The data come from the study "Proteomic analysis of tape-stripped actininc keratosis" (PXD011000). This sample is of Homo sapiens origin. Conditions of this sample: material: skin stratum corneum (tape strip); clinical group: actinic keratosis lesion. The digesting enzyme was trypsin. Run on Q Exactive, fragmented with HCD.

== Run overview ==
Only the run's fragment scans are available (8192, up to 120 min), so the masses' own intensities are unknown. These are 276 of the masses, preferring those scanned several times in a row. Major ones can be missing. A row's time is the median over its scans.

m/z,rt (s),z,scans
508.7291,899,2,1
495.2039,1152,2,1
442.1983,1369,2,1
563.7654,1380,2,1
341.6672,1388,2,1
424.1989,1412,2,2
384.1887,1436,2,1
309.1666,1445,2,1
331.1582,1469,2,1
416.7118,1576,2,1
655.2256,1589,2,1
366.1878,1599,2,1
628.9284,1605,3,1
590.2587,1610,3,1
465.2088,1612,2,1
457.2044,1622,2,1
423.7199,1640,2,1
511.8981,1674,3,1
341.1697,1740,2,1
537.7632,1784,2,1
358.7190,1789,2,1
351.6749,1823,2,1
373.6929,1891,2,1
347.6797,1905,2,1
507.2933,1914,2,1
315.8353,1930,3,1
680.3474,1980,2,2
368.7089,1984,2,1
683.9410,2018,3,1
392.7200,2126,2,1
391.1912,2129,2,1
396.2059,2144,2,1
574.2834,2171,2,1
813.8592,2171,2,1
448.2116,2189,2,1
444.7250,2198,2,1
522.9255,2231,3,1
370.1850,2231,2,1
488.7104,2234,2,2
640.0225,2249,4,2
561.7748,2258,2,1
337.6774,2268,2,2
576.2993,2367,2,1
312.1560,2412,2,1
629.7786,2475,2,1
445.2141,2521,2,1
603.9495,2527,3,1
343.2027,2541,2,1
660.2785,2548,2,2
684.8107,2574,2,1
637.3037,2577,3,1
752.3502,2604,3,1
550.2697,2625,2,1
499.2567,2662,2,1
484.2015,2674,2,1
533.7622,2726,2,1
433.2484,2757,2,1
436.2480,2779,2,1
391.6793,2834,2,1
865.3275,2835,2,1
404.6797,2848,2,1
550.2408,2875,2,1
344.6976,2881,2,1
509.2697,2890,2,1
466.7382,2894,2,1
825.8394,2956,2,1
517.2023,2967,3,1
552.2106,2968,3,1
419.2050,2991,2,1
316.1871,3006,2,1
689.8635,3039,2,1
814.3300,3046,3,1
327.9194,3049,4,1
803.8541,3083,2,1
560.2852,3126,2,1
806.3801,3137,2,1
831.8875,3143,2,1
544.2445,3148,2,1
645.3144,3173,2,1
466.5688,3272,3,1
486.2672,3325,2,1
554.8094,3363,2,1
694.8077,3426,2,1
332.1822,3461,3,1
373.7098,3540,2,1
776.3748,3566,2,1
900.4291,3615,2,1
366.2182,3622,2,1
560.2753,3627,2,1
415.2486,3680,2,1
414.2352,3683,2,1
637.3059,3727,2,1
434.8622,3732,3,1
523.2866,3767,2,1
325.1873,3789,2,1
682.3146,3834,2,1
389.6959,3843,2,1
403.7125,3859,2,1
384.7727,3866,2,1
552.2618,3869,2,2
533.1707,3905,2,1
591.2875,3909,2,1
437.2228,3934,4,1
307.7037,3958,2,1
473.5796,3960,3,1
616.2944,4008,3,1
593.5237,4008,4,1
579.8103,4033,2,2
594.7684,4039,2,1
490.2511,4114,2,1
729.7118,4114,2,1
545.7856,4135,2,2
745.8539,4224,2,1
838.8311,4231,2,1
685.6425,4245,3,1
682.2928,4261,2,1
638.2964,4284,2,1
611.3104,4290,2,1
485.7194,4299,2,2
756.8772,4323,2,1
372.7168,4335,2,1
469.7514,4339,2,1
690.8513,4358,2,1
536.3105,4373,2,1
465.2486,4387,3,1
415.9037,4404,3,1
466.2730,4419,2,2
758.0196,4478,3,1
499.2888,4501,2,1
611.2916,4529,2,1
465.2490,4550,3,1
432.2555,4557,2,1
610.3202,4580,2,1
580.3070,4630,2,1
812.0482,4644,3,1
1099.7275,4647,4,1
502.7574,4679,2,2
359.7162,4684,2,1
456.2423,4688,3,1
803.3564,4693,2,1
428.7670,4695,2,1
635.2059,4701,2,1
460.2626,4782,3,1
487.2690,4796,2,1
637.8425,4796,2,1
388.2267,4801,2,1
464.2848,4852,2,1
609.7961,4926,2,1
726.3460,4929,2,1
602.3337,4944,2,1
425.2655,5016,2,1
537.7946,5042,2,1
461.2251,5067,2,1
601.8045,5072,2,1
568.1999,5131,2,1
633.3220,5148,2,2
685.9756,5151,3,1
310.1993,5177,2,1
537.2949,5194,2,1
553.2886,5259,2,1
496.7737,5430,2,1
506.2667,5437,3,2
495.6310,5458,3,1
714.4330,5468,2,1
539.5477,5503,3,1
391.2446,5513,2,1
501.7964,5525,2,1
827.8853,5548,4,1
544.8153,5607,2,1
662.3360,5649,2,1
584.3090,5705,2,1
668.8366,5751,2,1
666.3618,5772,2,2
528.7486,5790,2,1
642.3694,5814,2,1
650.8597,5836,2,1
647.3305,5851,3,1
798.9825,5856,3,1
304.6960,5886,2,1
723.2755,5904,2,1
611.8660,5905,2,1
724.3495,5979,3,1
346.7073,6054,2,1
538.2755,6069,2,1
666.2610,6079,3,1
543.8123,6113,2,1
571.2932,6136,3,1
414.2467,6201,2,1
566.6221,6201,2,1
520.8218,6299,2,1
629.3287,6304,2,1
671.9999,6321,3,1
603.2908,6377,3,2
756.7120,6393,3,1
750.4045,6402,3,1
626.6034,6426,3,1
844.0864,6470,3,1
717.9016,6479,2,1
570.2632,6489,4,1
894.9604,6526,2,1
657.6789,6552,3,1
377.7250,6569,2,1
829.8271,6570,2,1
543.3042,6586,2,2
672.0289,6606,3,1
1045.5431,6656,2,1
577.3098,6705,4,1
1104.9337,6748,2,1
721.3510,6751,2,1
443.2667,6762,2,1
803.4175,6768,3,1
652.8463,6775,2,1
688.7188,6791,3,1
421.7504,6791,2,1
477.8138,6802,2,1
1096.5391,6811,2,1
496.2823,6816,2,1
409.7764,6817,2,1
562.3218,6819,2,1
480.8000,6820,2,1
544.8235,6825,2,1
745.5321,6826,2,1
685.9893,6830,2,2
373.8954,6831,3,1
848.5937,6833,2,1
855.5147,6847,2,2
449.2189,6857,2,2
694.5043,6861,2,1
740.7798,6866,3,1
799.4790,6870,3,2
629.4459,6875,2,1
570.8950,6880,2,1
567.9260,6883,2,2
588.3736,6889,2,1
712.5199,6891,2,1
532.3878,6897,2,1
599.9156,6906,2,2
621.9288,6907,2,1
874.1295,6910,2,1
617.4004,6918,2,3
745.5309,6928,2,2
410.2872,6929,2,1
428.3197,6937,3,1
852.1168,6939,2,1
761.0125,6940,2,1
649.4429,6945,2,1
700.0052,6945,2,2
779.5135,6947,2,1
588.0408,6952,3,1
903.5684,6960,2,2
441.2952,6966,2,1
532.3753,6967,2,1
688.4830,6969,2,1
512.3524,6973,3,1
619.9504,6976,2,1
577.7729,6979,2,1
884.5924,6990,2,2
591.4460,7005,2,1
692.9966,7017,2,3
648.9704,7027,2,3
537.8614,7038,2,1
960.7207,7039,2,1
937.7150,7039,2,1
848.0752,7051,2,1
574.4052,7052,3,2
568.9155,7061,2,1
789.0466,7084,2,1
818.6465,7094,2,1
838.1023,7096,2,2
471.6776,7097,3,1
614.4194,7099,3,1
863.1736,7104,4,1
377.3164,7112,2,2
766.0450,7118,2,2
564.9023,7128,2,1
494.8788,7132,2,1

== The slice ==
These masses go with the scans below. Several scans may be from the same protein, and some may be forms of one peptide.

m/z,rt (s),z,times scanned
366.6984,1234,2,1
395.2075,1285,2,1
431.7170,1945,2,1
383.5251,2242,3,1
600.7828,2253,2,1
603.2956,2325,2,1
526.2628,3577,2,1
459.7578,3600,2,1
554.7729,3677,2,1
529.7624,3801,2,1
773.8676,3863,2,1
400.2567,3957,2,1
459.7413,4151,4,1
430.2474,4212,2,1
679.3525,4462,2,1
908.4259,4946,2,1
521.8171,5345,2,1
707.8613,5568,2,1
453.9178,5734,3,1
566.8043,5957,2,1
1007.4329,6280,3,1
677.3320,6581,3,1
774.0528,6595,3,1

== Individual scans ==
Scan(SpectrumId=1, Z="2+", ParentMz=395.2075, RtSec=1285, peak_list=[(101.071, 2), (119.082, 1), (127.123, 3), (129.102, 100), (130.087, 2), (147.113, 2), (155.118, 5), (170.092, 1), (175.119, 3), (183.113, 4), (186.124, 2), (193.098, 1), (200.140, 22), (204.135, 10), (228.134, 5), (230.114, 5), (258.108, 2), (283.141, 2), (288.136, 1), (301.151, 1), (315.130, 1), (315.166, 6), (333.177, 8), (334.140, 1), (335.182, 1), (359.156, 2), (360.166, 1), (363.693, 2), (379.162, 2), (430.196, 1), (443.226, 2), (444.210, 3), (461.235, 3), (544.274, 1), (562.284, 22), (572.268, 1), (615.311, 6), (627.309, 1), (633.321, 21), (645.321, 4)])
Possible identities: {"(+57.02)-VATQEGK": "very likely"}
Peaks accounted for:
mz,ion
129.102,a1
562.284,y5
200.140,a2
633.321,y6
204.135,y2
333.177,y3
615.311,y6-18
315.166,y3-18
228.134,b2
230.114,internal-TQ
444.210,y4-17
461.235,y4
359.156,internal-TQE
147.113,y1
258.108,internal-QE
186.124,y2-18
101.071,immonium Q
443.226,y4-18
130.087,y1-17
283.141,internal-ATQ-18
430.196,internal-ATQE
301.151,internal-ATQ
544.274,y5-18
315.130,internal-QEG

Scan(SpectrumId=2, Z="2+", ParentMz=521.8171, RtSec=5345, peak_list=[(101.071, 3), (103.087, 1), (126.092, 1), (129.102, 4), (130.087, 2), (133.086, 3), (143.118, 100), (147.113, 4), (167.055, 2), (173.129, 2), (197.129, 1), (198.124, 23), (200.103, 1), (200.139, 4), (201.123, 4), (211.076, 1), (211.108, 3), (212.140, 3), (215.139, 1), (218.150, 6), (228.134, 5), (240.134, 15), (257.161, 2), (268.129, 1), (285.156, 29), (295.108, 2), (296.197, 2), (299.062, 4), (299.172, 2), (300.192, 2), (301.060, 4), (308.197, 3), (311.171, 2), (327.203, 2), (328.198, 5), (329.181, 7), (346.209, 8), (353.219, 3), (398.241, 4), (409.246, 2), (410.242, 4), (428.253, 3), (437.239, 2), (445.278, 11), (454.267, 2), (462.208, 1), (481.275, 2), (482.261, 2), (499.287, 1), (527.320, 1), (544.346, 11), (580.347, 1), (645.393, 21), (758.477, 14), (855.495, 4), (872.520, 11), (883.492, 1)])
Possible identities: {"(+57.02)-LNITVVQAK": "very likely"}
Peaks accounted for:
mz,ion
143.118,a1
285.156,b2
645.393,y6
758.477,y7
872.520,y8
544.346,y5
445.278,y4
346.209,y3
329.181,y3-17
218.150,y2
228.134,internal-NI
328.198,y3-18
201.123,y2-17
129.102,y1-18
398.241,b3
147.113,y1
855.495,y8-17
200.139,y2-18
428.253,y4-17
101.071,immonium Q
482.261,b4-17
257.161,a2
481.275,b4-18
130.087,y1-17
327.203,internal-VVQ
299.172,internal-VQA
300.192,internal-TVV
200.103,internal-QA
499.287,b4
580.347,b5-18
197.129,internal-IT-18
215.139,internal-IT
527.320,y5-17
268.129,b2-17

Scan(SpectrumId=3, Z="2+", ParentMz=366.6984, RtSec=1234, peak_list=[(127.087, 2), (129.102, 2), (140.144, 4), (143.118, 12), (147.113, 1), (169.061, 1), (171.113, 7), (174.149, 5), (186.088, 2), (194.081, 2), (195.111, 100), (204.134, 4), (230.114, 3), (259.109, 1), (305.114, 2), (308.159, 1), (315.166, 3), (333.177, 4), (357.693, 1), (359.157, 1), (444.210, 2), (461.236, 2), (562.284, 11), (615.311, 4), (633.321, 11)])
Compared with scan 1, this peptide measures about 57.02 Da lighter. The peaks in common include that scan's y1, y2, y3, y4, y5 and y6. Shifted by that mass: scan 1's b2 to 171.113.
Possible identities: {"VATQEGK": "near certain"}
Peaks accounted for:
mz,ion
143.118,a2
633.321,y6
562.284,y5
171.113,b2
204.134,y2
333.177,y3
615.311,y6-18
315.166,y3-18
129.102,y1-18
444.210,y4-17
461.236,y4
359.157,internal-TQE
357.693,precursor-18^2
147.113,y1
308.159,y6-18^2

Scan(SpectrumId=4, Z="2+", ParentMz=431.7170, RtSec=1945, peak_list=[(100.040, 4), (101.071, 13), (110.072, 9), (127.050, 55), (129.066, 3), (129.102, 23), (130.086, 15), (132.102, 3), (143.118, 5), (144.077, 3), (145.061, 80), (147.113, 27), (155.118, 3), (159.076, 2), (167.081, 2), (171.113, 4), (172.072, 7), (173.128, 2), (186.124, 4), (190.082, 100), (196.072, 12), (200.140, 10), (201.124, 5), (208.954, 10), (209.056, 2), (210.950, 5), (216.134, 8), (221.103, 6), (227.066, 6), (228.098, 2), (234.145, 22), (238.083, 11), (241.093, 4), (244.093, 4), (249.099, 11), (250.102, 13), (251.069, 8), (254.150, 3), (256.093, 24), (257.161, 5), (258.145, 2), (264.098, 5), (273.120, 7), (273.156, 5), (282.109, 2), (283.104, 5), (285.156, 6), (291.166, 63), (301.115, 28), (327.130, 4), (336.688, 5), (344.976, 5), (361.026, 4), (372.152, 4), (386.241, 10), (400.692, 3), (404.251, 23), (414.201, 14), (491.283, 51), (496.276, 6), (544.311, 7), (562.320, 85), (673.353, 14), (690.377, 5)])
Possible identities: {"(+57.02)-DQASLGSK": "very likely"}
Peaks accounted for:
mz,ion
562.320,y6
145.061,a1
291.166,y3
491.283,y5
301.115,b2
147.113,y1
129.102,y1-18
404.251,y4
234.145,y2
130.086,y1-17
673.353,y7-17
101.071,immonium Q
386.241,y4-18
216.134,y2-18
273.120,a2
544.311,y6-18
201.124,internal-SL
143.118,internal-LG-28
690.377,y7
283.104,b2-18
336.688,y7-18^2
273.156,y3-18
372.152,b3
171.113,internal-LG
173.128,internal-SL-28
159.076,internal-AS
258.145,internal-SLG

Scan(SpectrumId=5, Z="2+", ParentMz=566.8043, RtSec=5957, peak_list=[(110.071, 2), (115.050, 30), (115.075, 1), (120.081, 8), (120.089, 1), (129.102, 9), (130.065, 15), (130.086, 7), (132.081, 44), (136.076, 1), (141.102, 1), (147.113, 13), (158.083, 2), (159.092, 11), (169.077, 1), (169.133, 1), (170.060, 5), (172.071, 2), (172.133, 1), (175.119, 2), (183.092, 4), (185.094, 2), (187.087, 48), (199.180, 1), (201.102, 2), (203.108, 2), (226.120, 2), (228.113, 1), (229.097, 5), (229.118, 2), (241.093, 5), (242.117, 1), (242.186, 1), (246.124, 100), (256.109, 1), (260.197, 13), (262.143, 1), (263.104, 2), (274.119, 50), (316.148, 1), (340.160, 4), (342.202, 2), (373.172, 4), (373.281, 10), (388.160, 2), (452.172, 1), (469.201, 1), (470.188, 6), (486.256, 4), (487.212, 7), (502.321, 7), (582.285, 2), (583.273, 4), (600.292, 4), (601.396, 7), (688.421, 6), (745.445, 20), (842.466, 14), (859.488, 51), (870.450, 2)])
Possible identities: {"SWNGSVEILK": "near certain"}
Peaks accounted for:
mz,ion
246.124,a2
859.488,y8
274.119,b2
745.445,y7
842.466,y8-17
147.113,y1
260.197,y2
159.092,immonium W
373.281,y3
129.102,y1-18
502.321,y4
601.396,y5
130.086,y1-17
688.421,y6
373.172,internal-GSVE
229.118,internal-VE
172.071,internal-NG
342.202,internal-VEI
388.160,b3
316.148,internal-SVE
256.109,b2-18
242.186,y2-18

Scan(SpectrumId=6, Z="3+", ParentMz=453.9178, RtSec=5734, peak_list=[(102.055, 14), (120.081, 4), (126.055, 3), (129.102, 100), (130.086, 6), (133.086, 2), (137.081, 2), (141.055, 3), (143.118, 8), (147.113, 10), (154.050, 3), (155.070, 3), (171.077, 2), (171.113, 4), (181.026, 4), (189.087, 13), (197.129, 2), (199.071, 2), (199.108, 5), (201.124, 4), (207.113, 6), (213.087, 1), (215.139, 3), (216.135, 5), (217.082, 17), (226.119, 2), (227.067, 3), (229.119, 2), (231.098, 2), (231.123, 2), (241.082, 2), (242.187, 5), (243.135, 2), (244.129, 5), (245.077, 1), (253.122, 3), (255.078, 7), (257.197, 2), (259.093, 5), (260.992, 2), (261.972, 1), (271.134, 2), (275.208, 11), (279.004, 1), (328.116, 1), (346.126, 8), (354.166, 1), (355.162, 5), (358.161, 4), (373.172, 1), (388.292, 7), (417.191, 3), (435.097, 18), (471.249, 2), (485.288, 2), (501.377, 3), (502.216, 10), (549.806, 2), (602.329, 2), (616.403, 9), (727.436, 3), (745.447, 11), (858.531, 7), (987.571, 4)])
Possible identities: {"(+57.02)-VSEEIEDIIKK": "very likely"}
Peaks accounted for:
mz,ion
129.102,a1
217.082,internal-SE
102.055,immonium E
189.087,internal-SE-28
745.447,y6
275.208,y2
147.113,y1
502.216,b4
616.403,y5
346.126,internal-SEE
858.531,y7
388.292,y3
130.086,y1-17
355.162,b3-18
242.187,internal-IK
244.129,b2
259.093,internal-EE
216.135,a2
987.571,y8
358.161,internal-IED
201.124,internal-DI-28
215.139,internal-EI-28
501.377,y4
227.067,internal-ED-18
727.436,y6-18
229.119,internal-DI
231.098,internal-EE-28
226.119,b2-18
602.329,y10^2
549.806,y9-18^2
243.135,internal-EI
241.082,internal-EE-18
485.288,y8-18^2
257.197,y2-18
199.071,internal-SE-18
328.116,internal-SEE-18
373.172,b3
245.077,internal-ED

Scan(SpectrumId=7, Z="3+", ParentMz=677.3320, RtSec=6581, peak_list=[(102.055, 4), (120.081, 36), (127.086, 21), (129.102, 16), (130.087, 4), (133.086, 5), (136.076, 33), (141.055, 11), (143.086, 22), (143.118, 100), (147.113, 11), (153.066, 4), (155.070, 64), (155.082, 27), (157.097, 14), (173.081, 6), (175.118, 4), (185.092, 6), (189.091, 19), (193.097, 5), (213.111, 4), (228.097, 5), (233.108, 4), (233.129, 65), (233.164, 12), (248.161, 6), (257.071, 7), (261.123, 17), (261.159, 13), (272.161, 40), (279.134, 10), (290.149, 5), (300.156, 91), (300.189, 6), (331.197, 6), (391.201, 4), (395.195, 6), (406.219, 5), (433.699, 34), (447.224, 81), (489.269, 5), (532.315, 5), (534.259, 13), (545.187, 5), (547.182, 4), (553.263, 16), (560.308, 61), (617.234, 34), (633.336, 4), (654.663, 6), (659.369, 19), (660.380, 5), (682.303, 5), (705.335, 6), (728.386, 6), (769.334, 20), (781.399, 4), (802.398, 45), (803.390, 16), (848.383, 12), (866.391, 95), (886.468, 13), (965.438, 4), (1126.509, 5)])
Possible identities: {"(+57.02)-LEFIVSTGPYPSESAM(+15.99)TK": "likely"}
Peaks accounted for:
mz,ion
143.118,a1
866.391,y8
300.156,b2
447.224,b3
233.129,internal-PY-28
560.308,b4
802.398,y8-64
272.161,a2
120.081,immonium F
433.699,y8^2
136.076,immonium Y
155.082,internal-GP
127.086,internal-GP-28
769.334,y7
659.369,b5
261.123,internal-PY
553.263,y5
129.102,y1-18
157.097,internal-PS-28
261.159,internal-FI
886.468,b8-18
233.164,internal-FI-28
848.383,y8-18
147.113,y1
705.335,y7-64
185.092,internal-PS
331.197,y3-64
300.189,internal-IVS
248.161,y2
395.195,y3
682.303,y6
1126.509,y10
532.315,a4
489.269,y5-64
130.087,y1-17
102.055,immonium E

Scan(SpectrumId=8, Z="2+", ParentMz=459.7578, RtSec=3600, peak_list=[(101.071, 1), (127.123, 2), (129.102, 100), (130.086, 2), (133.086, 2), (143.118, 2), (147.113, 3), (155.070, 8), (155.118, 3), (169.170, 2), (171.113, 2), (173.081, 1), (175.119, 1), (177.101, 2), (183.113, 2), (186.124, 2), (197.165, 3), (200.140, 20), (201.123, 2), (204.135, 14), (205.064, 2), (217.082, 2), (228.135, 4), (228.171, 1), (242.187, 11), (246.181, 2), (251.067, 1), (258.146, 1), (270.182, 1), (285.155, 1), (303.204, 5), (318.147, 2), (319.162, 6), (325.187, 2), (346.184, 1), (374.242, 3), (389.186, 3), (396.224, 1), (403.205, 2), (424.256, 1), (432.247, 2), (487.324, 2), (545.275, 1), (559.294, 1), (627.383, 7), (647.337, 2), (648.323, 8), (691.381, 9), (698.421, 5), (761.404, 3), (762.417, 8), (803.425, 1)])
Possible identities: {"(+57.02)-VAGM(+15.99)LAVGK": "very likely"}
Peaks accounted for:
mz,ion
129.102,a1
200.140,a2
204.135,y2
691.381,y7
762.417,y8
627.383,y7-64
303.204,y3
698.421,y8-64
228.135,b2
147.113,y1
389.186,internal-AGM(+15.99)L
374.242,y4
130.086,y1-17
171.113,internal-AV
487.324,y5
186.124,y2-18
318.147,internal-GM(+15.99)L
205.064,internal-GM(+15.99)
143.118,internal-AV-28
285.155,b3
545.275,b5

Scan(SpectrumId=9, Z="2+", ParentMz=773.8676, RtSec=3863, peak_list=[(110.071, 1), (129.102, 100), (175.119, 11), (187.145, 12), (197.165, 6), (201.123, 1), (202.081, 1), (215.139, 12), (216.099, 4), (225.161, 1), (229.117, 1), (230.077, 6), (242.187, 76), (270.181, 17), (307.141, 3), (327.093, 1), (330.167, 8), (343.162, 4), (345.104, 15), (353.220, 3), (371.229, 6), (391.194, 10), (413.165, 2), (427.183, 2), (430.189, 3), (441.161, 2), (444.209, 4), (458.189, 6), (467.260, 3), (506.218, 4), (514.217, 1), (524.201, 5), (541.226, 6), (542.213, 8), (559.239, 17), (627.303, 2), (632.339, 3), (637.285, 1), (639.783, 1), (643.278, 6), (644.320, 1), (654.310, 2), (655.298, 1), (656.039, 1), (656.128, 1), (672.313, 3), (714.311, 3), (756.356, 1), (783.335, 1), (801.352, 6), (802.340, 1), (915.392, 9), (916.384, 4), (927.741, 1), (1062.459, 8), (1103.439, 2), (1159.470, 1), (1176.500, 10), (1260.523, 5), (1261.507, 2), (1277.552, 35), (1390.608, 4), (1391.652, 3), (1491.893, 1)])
Possible identities: {"(+57.02)-VITNFNSAHDTDR": "likely"}
Peaks accounted for:
mz,ion
129.102,a1
242.187,a2
1277.552,y11
270.181,b2
215.139,internal-IT
187.145,internal-IT-28
175.119,y1
1176.500,y10
391.194,y3
915.392,y8
1062.459,y9
371.229,b3
801.352,y7
643.278,y5
1260.523,y11-17
506.218,y4
216.099,internal-TN
632.339,b5
467.260,b4-18
714.311,y6
353.220,b3-18
110.071,immonium H
1159.470,y10-17
202.081,internal-NS
783.335,y7-18

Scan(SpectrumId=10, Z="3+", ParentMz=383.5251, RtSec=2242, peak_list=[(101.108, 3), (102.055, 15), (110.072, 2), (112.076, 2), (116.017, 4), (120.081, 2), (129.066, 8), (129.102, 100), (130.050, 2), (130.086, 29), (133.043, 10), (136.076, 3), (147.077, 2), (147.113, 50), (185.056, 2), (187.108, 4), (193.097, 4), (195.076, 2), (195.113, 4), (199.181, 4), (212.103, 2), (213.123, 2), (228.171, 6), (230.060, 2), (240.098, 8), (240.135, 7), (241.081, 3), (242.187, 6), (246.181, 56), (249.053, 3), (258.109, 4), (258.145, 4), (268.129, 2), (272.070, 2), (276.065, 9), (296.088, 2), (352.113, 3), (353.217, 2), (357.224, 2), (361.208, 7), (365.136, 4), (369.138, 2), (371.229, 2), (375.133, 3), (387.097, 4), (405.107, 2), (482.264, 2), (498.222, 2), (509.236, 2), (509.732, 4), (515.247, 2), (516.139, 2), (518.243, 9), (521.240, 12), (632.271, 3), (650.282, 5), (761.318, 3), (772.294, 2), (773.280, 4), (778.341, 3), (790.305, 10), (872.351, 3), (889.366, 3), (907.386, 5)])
Possible identities: {"LKEQEC(+57.02)DVK": "near certain"}
Peaks accounted for:
mz,ion
129.102,y1-18
246.181,y2
147.113,y1
130.086,y1-17
102.055,immonium E
521.240,y4
133.043,immonium C(cam)
276.065,internal-C(+57.02)D
518.243,y8^2
240.098,internal-EQ-18
361.208,y3
240.135,internal-KE-18
228.171,y2-18
242.187,b2
907.386,y7
650.282,y5
258.145,internal-KE
258.109,internal-EQ
387.097,internal-EC(+57.02)D-18
509.732,y8-17^2
761.318,y6-17
632.271,y5-18
375.133,internal-C(+57.02)DV
778.341,y6
889.366,y7-18
101.108,immonium K
405.107,internal-EC(+57.02)D
371.229,b3
515.247,internal-KEQE
509.236,y8-18^2
353.217,b3-18
482.264,b4-17

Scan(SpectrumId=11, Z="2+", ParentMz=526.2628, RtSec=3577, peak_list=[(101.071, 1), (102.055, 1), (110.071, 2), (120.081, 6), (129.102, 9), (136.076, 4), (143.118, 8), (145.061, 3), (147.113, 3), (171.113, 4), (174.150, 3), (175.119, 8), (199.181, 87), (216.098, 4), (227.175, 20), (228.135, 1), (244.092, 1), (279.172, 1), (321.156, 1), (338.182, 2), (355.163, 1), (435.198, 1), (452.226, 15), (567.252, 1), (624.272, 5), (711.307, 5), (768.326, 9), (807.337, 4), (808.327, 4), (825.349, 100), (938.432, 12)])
Possible identities: {"LLGGSGDNYR": "near certain"}
Peaks accounted for:
mz,ion
825.349,y8
199.181,a2
227.175,b2
452.226,y3
938.432,y9
768.326,y7
143.118,internal-LG-28
175.119,y1
624.272,y5
711.307,y6
136.076,immonium Y
808.327,y8-17
807.337,y8-18
171.113,internal-LG
145.061,internal-GS
338.182,y2
435.198,y3-17
228.135,internal-LGG
567.252,y4
321.156,y2-17

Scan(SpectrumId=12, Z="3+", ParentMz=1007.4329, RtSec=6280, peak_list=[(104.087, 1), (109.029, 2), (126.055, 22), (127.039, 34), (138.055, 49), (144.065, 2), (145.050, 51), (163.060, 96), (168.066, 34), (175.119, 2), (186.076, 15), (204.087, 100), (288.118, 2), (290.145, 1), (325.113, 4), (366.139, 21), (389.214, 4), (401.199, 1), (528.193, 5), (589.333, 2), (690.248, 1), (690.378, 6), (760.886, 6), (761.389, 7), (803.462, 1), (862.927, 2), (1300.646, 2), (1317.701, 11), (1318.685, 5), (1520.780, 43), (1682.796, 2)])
Possible identities: {"TGEIN(+1702.58)ITSIVDR": "very likely"}
Peaks accounted for:
mz,ion
204.087,HexNAc oxonium
138.055,HexNAc fragment oxonium
1520.780,Y1
168.066,HexNAc-2H2O oxonium
366.139,HexHexNAc oxonium
186.076,HexNAc-H2O oxonium
1317.701,Y0
761.389,Y1^2 iso1
690.378,y6
760.886,Y1^2
528.193,Hex2HexNAc oxonium
389.214,y3
144.065,HexNAc fragment oxonium
589.333,y5
175.119,y1
288.118,b3
803.462,y7
401.199,b4
290.145,y2

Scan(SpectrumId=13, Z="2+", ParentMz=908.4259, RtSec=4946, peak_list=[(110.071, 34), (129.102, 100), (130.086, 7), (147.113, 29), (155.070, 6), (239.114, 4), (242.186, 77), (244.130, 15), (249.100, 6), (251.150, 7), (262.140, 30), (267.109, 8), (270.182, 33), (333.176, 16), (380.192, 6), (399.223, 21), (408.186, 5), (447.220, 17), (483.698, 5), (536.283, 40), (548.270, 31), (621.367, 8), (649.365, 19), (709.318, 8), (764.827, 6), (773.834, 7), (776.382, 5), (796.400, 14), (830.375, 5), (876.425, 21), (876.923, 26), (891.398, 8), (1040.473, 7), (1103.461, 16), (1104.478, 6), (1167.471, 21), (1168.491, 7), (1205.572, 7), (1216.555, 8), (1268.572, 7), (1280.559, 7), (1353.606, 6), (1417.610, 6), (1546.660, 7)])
Possible identities: {"(+57.02)-VIEHIM(+15.99)EDLDTNADK": "very likely"}
Peaks accounted for:
mz,ion
129.102,a1
242.186,a2
536.283,b4
110.071,immonium H
270.182,b2
548.270,y5
262.140,y2
147.113,y1
876.923,precursor-64^2 iso1
1167.471,y10
876.425,precursor-64^2
399.223,b3
649.365,b5
447.220,y4
333.176,y3
244.130,y2-18
796.400,b6
709.318,y12^2
621.367,a5
267.109,internal-EH
891.398,y8
251.150,internal-HI
1268.572,b10
773.834,y13^2
1280.559,y11
130.086,y1-17
1040.473,b8
1546.660,y13
249.100,internal-EH-18
1417.610,y12
764.827,y13-18^2
380.192,internal-IEH
776.382,y7
830.375,y14^2
239.114,internal-EH-28

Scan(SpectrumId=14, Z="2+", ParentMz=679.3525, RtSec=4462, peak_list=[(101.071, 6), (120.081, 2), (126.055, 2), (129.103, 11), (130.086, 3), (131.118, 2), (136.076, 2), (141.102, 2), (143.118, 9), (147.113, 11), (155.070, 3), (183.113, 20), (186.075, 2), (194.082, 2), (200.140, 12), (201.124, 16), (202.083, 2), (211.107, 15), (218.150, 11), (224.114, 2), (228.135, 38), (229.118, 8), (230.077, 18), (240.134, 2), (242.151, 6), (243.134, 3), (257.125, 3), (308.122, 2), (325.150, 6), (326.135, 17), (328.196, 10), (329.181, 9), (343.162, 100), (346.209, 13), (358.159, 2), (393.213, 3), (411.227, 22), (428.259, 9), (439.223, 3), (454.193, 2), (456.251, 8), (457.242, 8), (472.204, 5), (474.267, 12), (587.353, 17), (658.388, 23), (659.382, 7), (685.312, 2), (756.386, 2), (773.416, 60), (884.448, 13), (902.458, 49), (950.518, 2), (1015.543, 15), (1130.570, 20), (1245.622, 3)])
Possible identities: {"LNDLEDALQQAK": "near certain"}
Peaks accounted for:
mz,ion
343.162,b3
773.416,y7
902.458,y8
228.135,b2
658.388,y6
1130.570,y10
230.077,internal-ND
326.135,b3-17
587.353,y5
201.124,y2-17
211.107,b2-17
1015.543,y9
346.209,y3
474.267,y4
200.140,a2
147.113,y1
129.103,y1-18
218.150,y2
328.196,y3-18
329.181,y3-17
229.118,internal-DL
457.242,y4-17
325.150,b3-18
242.151,internal-LQ
101.071,immonium Q
472.204,internal-NDLE
243.134,internal-LE
439.223,b4-17
130.086,y1-17
257.125,internal-QQ
358.159,internal-DLE
756.386,y7-17
202.083,internal-ND-28

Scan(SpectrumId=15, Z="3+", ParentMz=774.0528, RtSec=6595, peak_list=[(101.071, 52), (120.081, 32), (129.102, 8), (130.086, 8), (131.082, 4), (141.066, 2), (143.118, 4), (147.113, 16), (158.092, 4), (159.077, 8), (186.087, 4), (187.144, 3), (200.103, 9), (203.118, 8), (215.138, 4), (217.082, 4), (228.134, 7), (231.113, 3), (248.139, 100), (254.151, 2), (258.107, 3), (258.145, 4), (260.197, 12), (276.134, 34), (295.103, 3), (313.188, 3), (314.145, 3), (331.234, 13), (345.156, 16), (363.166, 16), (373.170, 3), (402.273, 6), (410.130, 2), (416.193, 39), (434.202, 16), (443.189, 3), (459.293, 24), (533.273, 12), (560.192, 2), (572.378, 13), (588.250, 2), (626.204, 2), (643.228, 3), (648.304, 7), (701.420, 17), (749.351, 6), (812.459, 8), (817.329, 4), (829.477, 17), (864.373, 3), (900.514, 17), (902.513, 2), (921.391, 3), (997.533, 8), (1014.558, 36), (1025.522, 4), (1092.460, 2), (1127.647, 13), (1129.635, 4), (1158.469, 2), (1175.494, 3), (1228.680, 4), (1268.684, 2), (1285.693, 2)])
Possible identities: {"(+57.02)-AFSAVDTDGNGTINAQELGAALK": "likely"}
Peaks accounted for:
mz,ion
248.139,a2
101.071,a1
416.193,b4-18
1014.558,y10
276.134,b2
120.081,immonium F
459.293,y5
829.477,y8
900.514,y9
701.420,y7
147.113,y1
345.156,b3-18
363.166,b3
434.202,b4
572.378,y6
1127.647,y11
331.234,y3
260.197,y2
533.273,b5
200.103,internal-AQ
159.077,internal-SA
997.533,y10-17
812.459,y8-17
129.102,y1-18
130.086,y1-17
648.304,b6
228.134,internal-IN
749.351,b7
402.273,y4
158.092,internal-NA-28
186.087,internal-NA
258.145,internal-SAV
131.082,internal-SA-28
217.082,internal-DT
1228.680,y12
215.138,internal-TI
443.189,internal-NAQE
921.391,b9
864.373,b8
373.170,internal-SAVD
1175.494,b12-18
187.144,internal-TI-28
314.145,internal-NAQ
313.188,internal-LGAA
258.107,internal-QE
1092.460,b11
1268.684,y13-17
141.066,internal-SA-18

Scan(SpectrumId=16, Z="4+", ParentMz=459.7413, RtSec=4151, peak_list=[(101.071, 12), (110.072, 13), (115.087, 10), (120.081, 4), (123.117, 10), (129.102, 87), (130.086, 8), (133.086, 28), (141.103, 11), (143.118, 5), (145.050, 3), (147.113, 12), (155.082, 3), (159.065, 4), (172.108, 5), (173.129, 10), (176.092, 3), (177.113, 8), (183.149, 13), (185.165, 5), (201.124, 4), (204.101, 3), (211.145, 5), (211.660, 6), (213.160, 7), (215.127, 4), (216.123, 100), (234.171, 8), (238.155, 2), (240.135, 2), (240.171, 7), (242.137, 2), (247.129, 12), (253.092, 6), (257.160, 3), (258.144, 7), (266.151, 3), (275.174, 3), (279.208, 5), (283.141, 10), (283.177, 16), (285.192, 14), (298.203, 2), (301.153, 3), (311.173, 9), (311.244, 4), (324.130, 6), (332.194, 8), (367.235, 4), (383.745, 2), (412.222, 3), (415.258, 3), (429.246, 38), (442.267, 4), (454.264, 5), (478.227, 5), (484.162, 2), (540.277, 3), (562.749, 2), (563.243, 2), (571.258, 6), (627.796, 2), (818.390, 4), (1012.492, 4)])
Possible identities: {"(+57.02)-VKPISLADHC(+57.02)TQPGQK": "likely"}
Peaks accounted for:
mz,ion
129.102,a1
429.246,y4
285.192,b2
110.072,immonium H
101.071,immonium Q
147.113,y1
283.141,internal-QPG
332.194,y3
130.086,y1-17
258.144,y2-17
571.258,y10^2
324.130,internal-ADH
478.227,y8^2
215.127,y4^2
818.390,y7
257.160,y2-18
540.277,y5-17
412.222,y4-17
275.174,y2
383.745,b7^2
484.162,internal-ADHC(+57.02)
627.796,y11^2
562.749,y10-17^2

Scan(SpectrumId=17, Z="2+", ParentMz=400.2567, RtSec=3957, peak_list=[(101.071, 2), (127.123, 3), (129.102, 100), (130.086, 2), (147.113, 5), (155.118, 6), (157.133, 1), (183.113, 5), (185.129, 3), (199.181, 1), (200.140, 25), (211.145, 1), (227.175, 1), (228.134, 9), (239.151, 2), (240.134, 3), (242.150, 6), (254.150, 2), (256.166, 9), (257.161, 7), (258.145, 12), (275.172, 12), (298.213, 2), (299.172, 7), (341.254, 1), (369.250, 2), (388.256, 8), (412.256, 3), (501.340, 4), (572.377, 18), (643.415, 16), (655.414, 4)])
Possible identities: {"(+57.02)-VAALIQK": "very likely"}
Peaks accounted for:
mz,ion
129.102,a1
200.140,a2
572.377,y5
643.415,y6
275.172,y2
258.145,y2-17
228.134,b2
256.166,internal-AAL
388.256,y3
257.161,y2-18
299.172,b3
242.150,internal-IQ
147.113,y1
501.340,y4
185.129,internal-AL
412.256,b4
130.086,y1-17
101.071,immonium Q
369.250,internal-AALI
298.213,internal-ALI
157.133,internal-AL-28
199.181,internal-LI-28
227.175,internal-LI

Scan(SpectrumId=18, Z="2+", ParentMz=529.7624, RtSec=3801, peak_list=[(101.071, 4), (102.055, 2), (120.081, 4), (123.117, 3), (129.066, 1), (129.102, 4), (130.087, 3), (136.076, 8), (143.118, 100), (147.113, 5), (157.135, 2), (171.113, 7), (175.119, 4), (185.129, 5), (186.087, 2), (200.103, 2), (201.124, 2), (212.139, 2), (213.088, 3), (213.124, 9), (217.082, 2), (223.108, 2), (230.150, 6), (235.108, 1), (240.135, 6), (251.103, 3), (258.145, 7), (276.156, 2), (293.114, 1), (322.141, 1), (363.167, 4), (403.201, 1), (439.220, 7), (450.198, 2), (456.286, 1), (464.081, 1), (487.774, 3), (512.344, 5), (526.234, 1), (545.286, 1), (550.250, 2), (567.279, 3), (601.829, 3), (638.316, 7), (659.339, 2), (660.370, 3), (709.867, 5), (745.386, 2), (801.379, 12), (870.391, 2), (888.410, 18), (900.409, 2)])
Possible identities: {"(+57.02)-ISYAQYEK": "very likely"}
Peaks accounted for:
mz,ion
143.118,a1
888.410,y7
801.379,y6
136.076,immonium Y
258.145,b2
439.220,y3
638.316,y5
171.113,b1
230.150,a2
240.135,b2-18
147.113,y1
363.167,internal-YAQ
101.071,immonium Q
129.102,y1-18
251.103,internal-SY
567.279,y4
130.087,y1-17
550.250,y4-17
200.103,internal-AQ
223.108,internal-SY-28
102.055,immonium E
450.198,internal-SYAQ
276.156,y2
322.141,internal-SYA
403.201,b3-18
235.108,internal-YA
293.114,internal-YE
526.234,internal-YAQY

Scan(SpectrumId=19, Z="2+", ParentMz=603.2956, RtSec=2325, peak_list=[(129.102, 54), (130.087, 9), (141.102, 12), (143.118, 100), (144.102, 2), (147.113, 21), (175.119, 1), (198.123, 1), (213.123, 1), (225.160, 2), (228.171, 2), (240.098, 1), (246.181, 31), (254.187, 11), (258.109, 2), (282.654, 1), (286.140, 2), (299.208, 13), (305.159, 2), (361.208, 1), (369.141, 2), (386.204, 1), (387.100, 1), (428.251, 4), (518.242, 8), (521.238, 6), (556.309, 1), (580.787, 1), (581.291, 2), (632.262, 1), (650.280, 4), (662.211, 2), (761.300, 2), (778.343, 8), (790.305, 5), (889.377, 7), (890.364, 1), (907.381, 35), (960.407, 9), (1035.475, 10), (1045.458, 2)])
Relative to scan 10, this peptide measures about 57.02 Da heavier. The peaks in common include scan 10's y1, y2, y3, y4, y5, y6, y7 and y8^2. Moved by the same mass: scan 10's b2 to 299.208, b3 to 428.251.
Possible identities: {"(+57.02)-LKEQEC(+57.02)DVK": "very likely"}
Peaks accounted for:
mz,ion
143.118,a1
129.102,y1-18
907.381,y7
246.181,y2
147.113,y1
299.208,b2
1035.475,y8
960.407,b7
130.087,y1-17
518.242,y8^2
778.343,y6
889.377,y7-18
521.238,y4
428.251,b3
650.280,y5
228.171,y2-18
258.109,internal-EQ
240.098,internal-EQ-18
890.364,y7-17
361.208,y3
386.204,internal-KEQ
556.309,b4

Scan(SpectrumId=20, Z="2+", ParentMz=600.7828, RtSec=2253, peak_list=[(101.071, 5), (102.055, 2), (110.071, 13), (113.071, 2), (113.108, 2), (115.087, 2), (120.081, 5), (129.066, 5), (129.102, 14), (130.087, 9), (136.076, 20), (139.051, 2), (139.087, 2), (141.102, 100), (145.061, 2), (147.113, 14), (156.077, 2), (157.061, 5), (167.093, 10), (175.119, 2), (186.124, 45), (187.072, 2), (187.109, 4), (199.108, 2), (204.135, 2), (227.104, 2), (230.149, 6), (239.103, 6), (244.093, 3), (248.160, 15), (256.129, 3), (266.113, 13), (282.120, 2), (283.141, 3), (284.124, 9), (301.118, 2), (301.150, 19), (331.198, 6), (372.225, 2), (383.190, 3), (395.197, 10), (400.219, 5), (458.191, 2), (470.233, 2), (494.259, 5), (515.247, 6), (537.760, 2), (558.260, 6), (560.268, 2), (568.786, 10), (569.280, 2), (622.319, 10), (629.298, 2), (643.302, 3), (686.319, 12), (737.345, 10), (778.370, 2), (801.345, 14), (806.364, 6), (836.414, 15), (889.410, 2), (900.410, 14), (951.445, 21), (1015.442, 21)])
Possible identities: {"(+57.02)-KDVDGAYM(+15.99)TK": "very likely"}
Peaks accounted for:
mz,ion
186.124,b1
951.445,y9-64
1015.442,y9
136.076,immonium Y
301.150,b2
248.160,y2
836.414,y8-64
129.102,y1-18
147.113,y1
900.410,y8
801.345,y7
686.319,y6
737.345,y7-64
395.197,y3
568.786,precursor-64^2
622.319,y6-64
130.087,y1-17
284.124,b2-17
806.364,b7
230.149,y2-18
515.247,b4
331.198,y3-64
558.260,y4
101.071,internal-GA-28
494.259,y4-64
400.219,b3
129.066,internal-GA
643.302,b6
244.093,internal-DGA
283.141,b2-18
383.190,b3-17
889.410,b8-64
778.370,a7
629.298,y5
372.225,a3

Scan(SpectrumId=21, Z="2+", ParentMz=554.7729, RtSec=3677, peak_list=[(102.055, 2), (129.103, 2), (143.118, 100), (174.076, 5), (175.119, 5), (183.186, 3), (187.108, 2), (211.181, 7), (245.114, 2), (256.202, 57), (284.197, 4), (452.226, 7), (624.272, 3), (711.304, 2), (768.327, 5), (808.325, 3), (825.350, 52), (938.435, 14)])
Possible identities: none found

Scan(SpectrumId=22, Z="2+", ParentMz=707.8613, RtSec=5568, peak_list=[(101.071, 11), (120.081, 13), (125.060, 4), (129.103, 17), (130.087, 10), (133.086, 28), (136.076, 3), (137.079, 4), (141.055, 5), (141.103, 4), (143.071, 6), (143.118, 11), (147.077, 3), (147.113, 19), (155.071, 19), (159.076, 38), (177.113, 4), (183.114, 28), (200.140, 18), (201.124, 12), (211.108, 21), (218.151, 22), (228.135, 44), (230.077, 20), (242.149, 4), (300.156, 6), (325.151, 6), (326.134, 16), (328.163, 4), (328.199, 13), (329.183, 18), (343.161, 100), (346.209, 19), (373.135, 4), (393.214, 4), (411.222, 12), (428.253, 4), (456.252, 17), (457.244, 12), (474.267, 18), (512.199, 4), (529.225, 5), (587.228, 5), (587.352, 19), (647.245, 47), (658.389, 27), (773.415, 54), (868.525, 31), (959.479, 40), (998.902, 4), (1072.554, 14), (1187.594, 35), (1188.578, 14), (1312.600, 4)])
Compared with scan 14, the neutral mass is about 57.02 Da heavier. Recurring here: that scan's b3, y1, y2, y3, y4, y5, y6 and y7. Moved by the same mass: scan 14's y8 to 959.479, y9 to 1072.554, y10 to 1187.594.
Possible identities: {"LNDLE(+57.02)DALQQAK": "very likely"}
Peaks accounted for:
mz,ion
343.161,b3
773.415,y7
228.135,b2
959.479,y8
1187.594,y10
658.389,y6
218.151,y2
211.108,b2-17
230.077,internal-ND
346.209,y3
147.113,y1
587.352,y5
329.183,y3-17
474.267,y4
200.140,a2
129.103,y1-18
326.134,b3-17
1072.554,y9
328.199,y3-18
457.244,y4-17
201.124,y2-17
101.071,immonium Q
130.087,y1-17
300.156,internal-LE(+57.02)
325.151,b3-18
529.225,internal-NDLE(+57.02)
242.149,internal-LQ
328.163,internal-QQA
373.135,internal-E(+57.02)DA

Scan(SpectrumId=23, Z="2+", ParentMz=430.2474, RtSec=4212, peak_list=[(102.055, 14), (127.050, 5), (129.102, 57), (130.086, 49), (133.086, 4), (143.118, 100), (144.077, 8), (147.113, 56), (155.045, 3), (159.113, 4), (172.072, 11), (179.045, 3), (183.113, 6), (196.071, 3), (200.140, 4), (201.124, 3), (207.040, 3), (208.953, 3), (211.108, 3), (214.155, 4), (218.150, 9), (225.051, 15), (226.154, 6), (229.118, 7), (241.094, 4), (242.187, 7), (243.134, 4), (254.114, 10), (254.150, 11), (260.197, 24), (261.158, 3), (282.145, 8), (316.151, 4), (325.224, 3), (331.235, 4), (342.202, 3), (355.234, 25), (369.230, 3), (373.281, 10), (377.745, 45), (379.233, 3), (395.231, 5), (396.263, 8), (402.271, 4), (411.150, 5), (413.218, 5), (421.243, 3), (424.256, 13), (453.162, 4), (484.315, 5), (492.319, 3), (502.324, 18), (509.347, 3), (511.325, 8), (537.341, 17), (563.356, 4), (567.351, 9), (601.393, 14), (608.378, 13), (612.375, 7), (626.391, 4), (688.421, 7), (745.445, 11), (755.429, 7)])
Against scan 5, this peptide measures about 273.11 Da lighter. Recurring here: that scan's y1, y2, y3, y4, y5, y6 and y7.
Possible identities: {"NGSVEILK": "near certain"}
Peaks accounted for:
mz,ion
129.102,y1-18
147.113,y1
130.086,y1-17
260.197,y2
502.324,y4
102.055,immonium E
601.393,y5
172.072,b2
745.445,y7
373.281,y3
144.077,a2
688.421,y6
242.187,y2-18
484.315,y4-18
241.094,b3-18
316.151,internal-SVE
342.202,internal-VEI
421.243,precursor-18^2
155.045,b2-17

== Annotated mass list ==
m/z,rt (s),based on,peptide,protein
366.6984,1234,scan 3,VATQEGK,GGCT
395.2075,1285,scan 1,(+57.02)-VATQEGK,GGCT
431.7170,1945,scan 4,(+57.02)-DQASLGSK,KLK8
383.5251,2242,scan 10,LKEQEC(+57.02)DVK,ARG1
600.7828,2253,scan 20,(+57.02)-KDVDGAYM(+15.99)TK,KRT1 (or a close relative)
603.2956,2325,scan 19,(+57.02)-LKEQEC(+57.02)DVK,ARG1
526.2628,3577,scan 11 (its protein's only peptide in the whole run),LLGGSGDNYR,DMKN (rests on one peptide)
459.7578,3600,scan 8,(+57.02)-VAGM(+15.99)LAVGK,TGM3
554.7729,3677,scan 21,unassigned,-
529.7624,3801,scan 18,(+57.02)-ISYAQYEK,TGM3
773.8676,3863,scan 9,(+57.02)-VITNFNSAHDTDR (uncertain),"TGM3, if the peptide is right"
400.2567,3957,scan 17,(+57.02)-VAALIQK,BLMH (or a close relative)
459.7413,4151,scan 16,(+57.02)-VKPISLADHC(+57.02)TQPGQK (uncertain),"KLK8, if the peptide is right"
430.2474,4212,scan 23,NGSVEILK,TGM3
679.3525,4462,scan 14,LNDLEDALQQAK,KRT1 (or a close relative)
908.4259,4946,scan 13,(+57.02)-VIEHIM(+15.99)EDLDTNADK,S100A9
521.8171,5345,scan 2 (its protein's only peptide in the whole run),(+57.02)-LNITVVQAK,TOLLIP (rests on one peptide)
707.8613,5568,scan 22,LNDLE(+57.02)DALQQAK,KRT1 (or a close relative)
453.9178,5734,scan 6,(+57.02)-VSEEIEDIIKK,GGCT
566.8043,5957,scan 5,SWNGSVEILK,TGM3
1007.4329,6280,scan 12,TGEIN(+1702.58)ITSIVDR,DSG1
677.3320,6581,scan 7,(+57.02)-LEFIVSTGPYPSESAM(+15.99)TK (uncertain),"TGM3, if the peptide is right"
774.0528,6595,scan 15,(+57.02)-AFSAVDTDGNGTINAQELGAALK (uncertain),"CALML5, if the peptide is right"

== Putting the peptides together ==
- Scans 1, 3 and 6: 2 peptides of Gamma-glutamylcyclotransferase (GGCT, O75223). These scans cover residues 112-118 and 172-182 of its 188 residues.
- Scans 5, 8, 18 and 23: 4 peptides of Protein-glutamine gamma-glutamyltransferase E (TGM3, Q08188). These scans cover residues 249-258, 489-497 and 555-562 of its 693 residues. Scans 7 and 9 may belong here too.
- Scans 14, 20 and 22: 2 peptides of Keratin, type II cytoskeletal 1 (KRT1, P04264). These scans cover residues 289-298 and 444-455 of its 644 residues.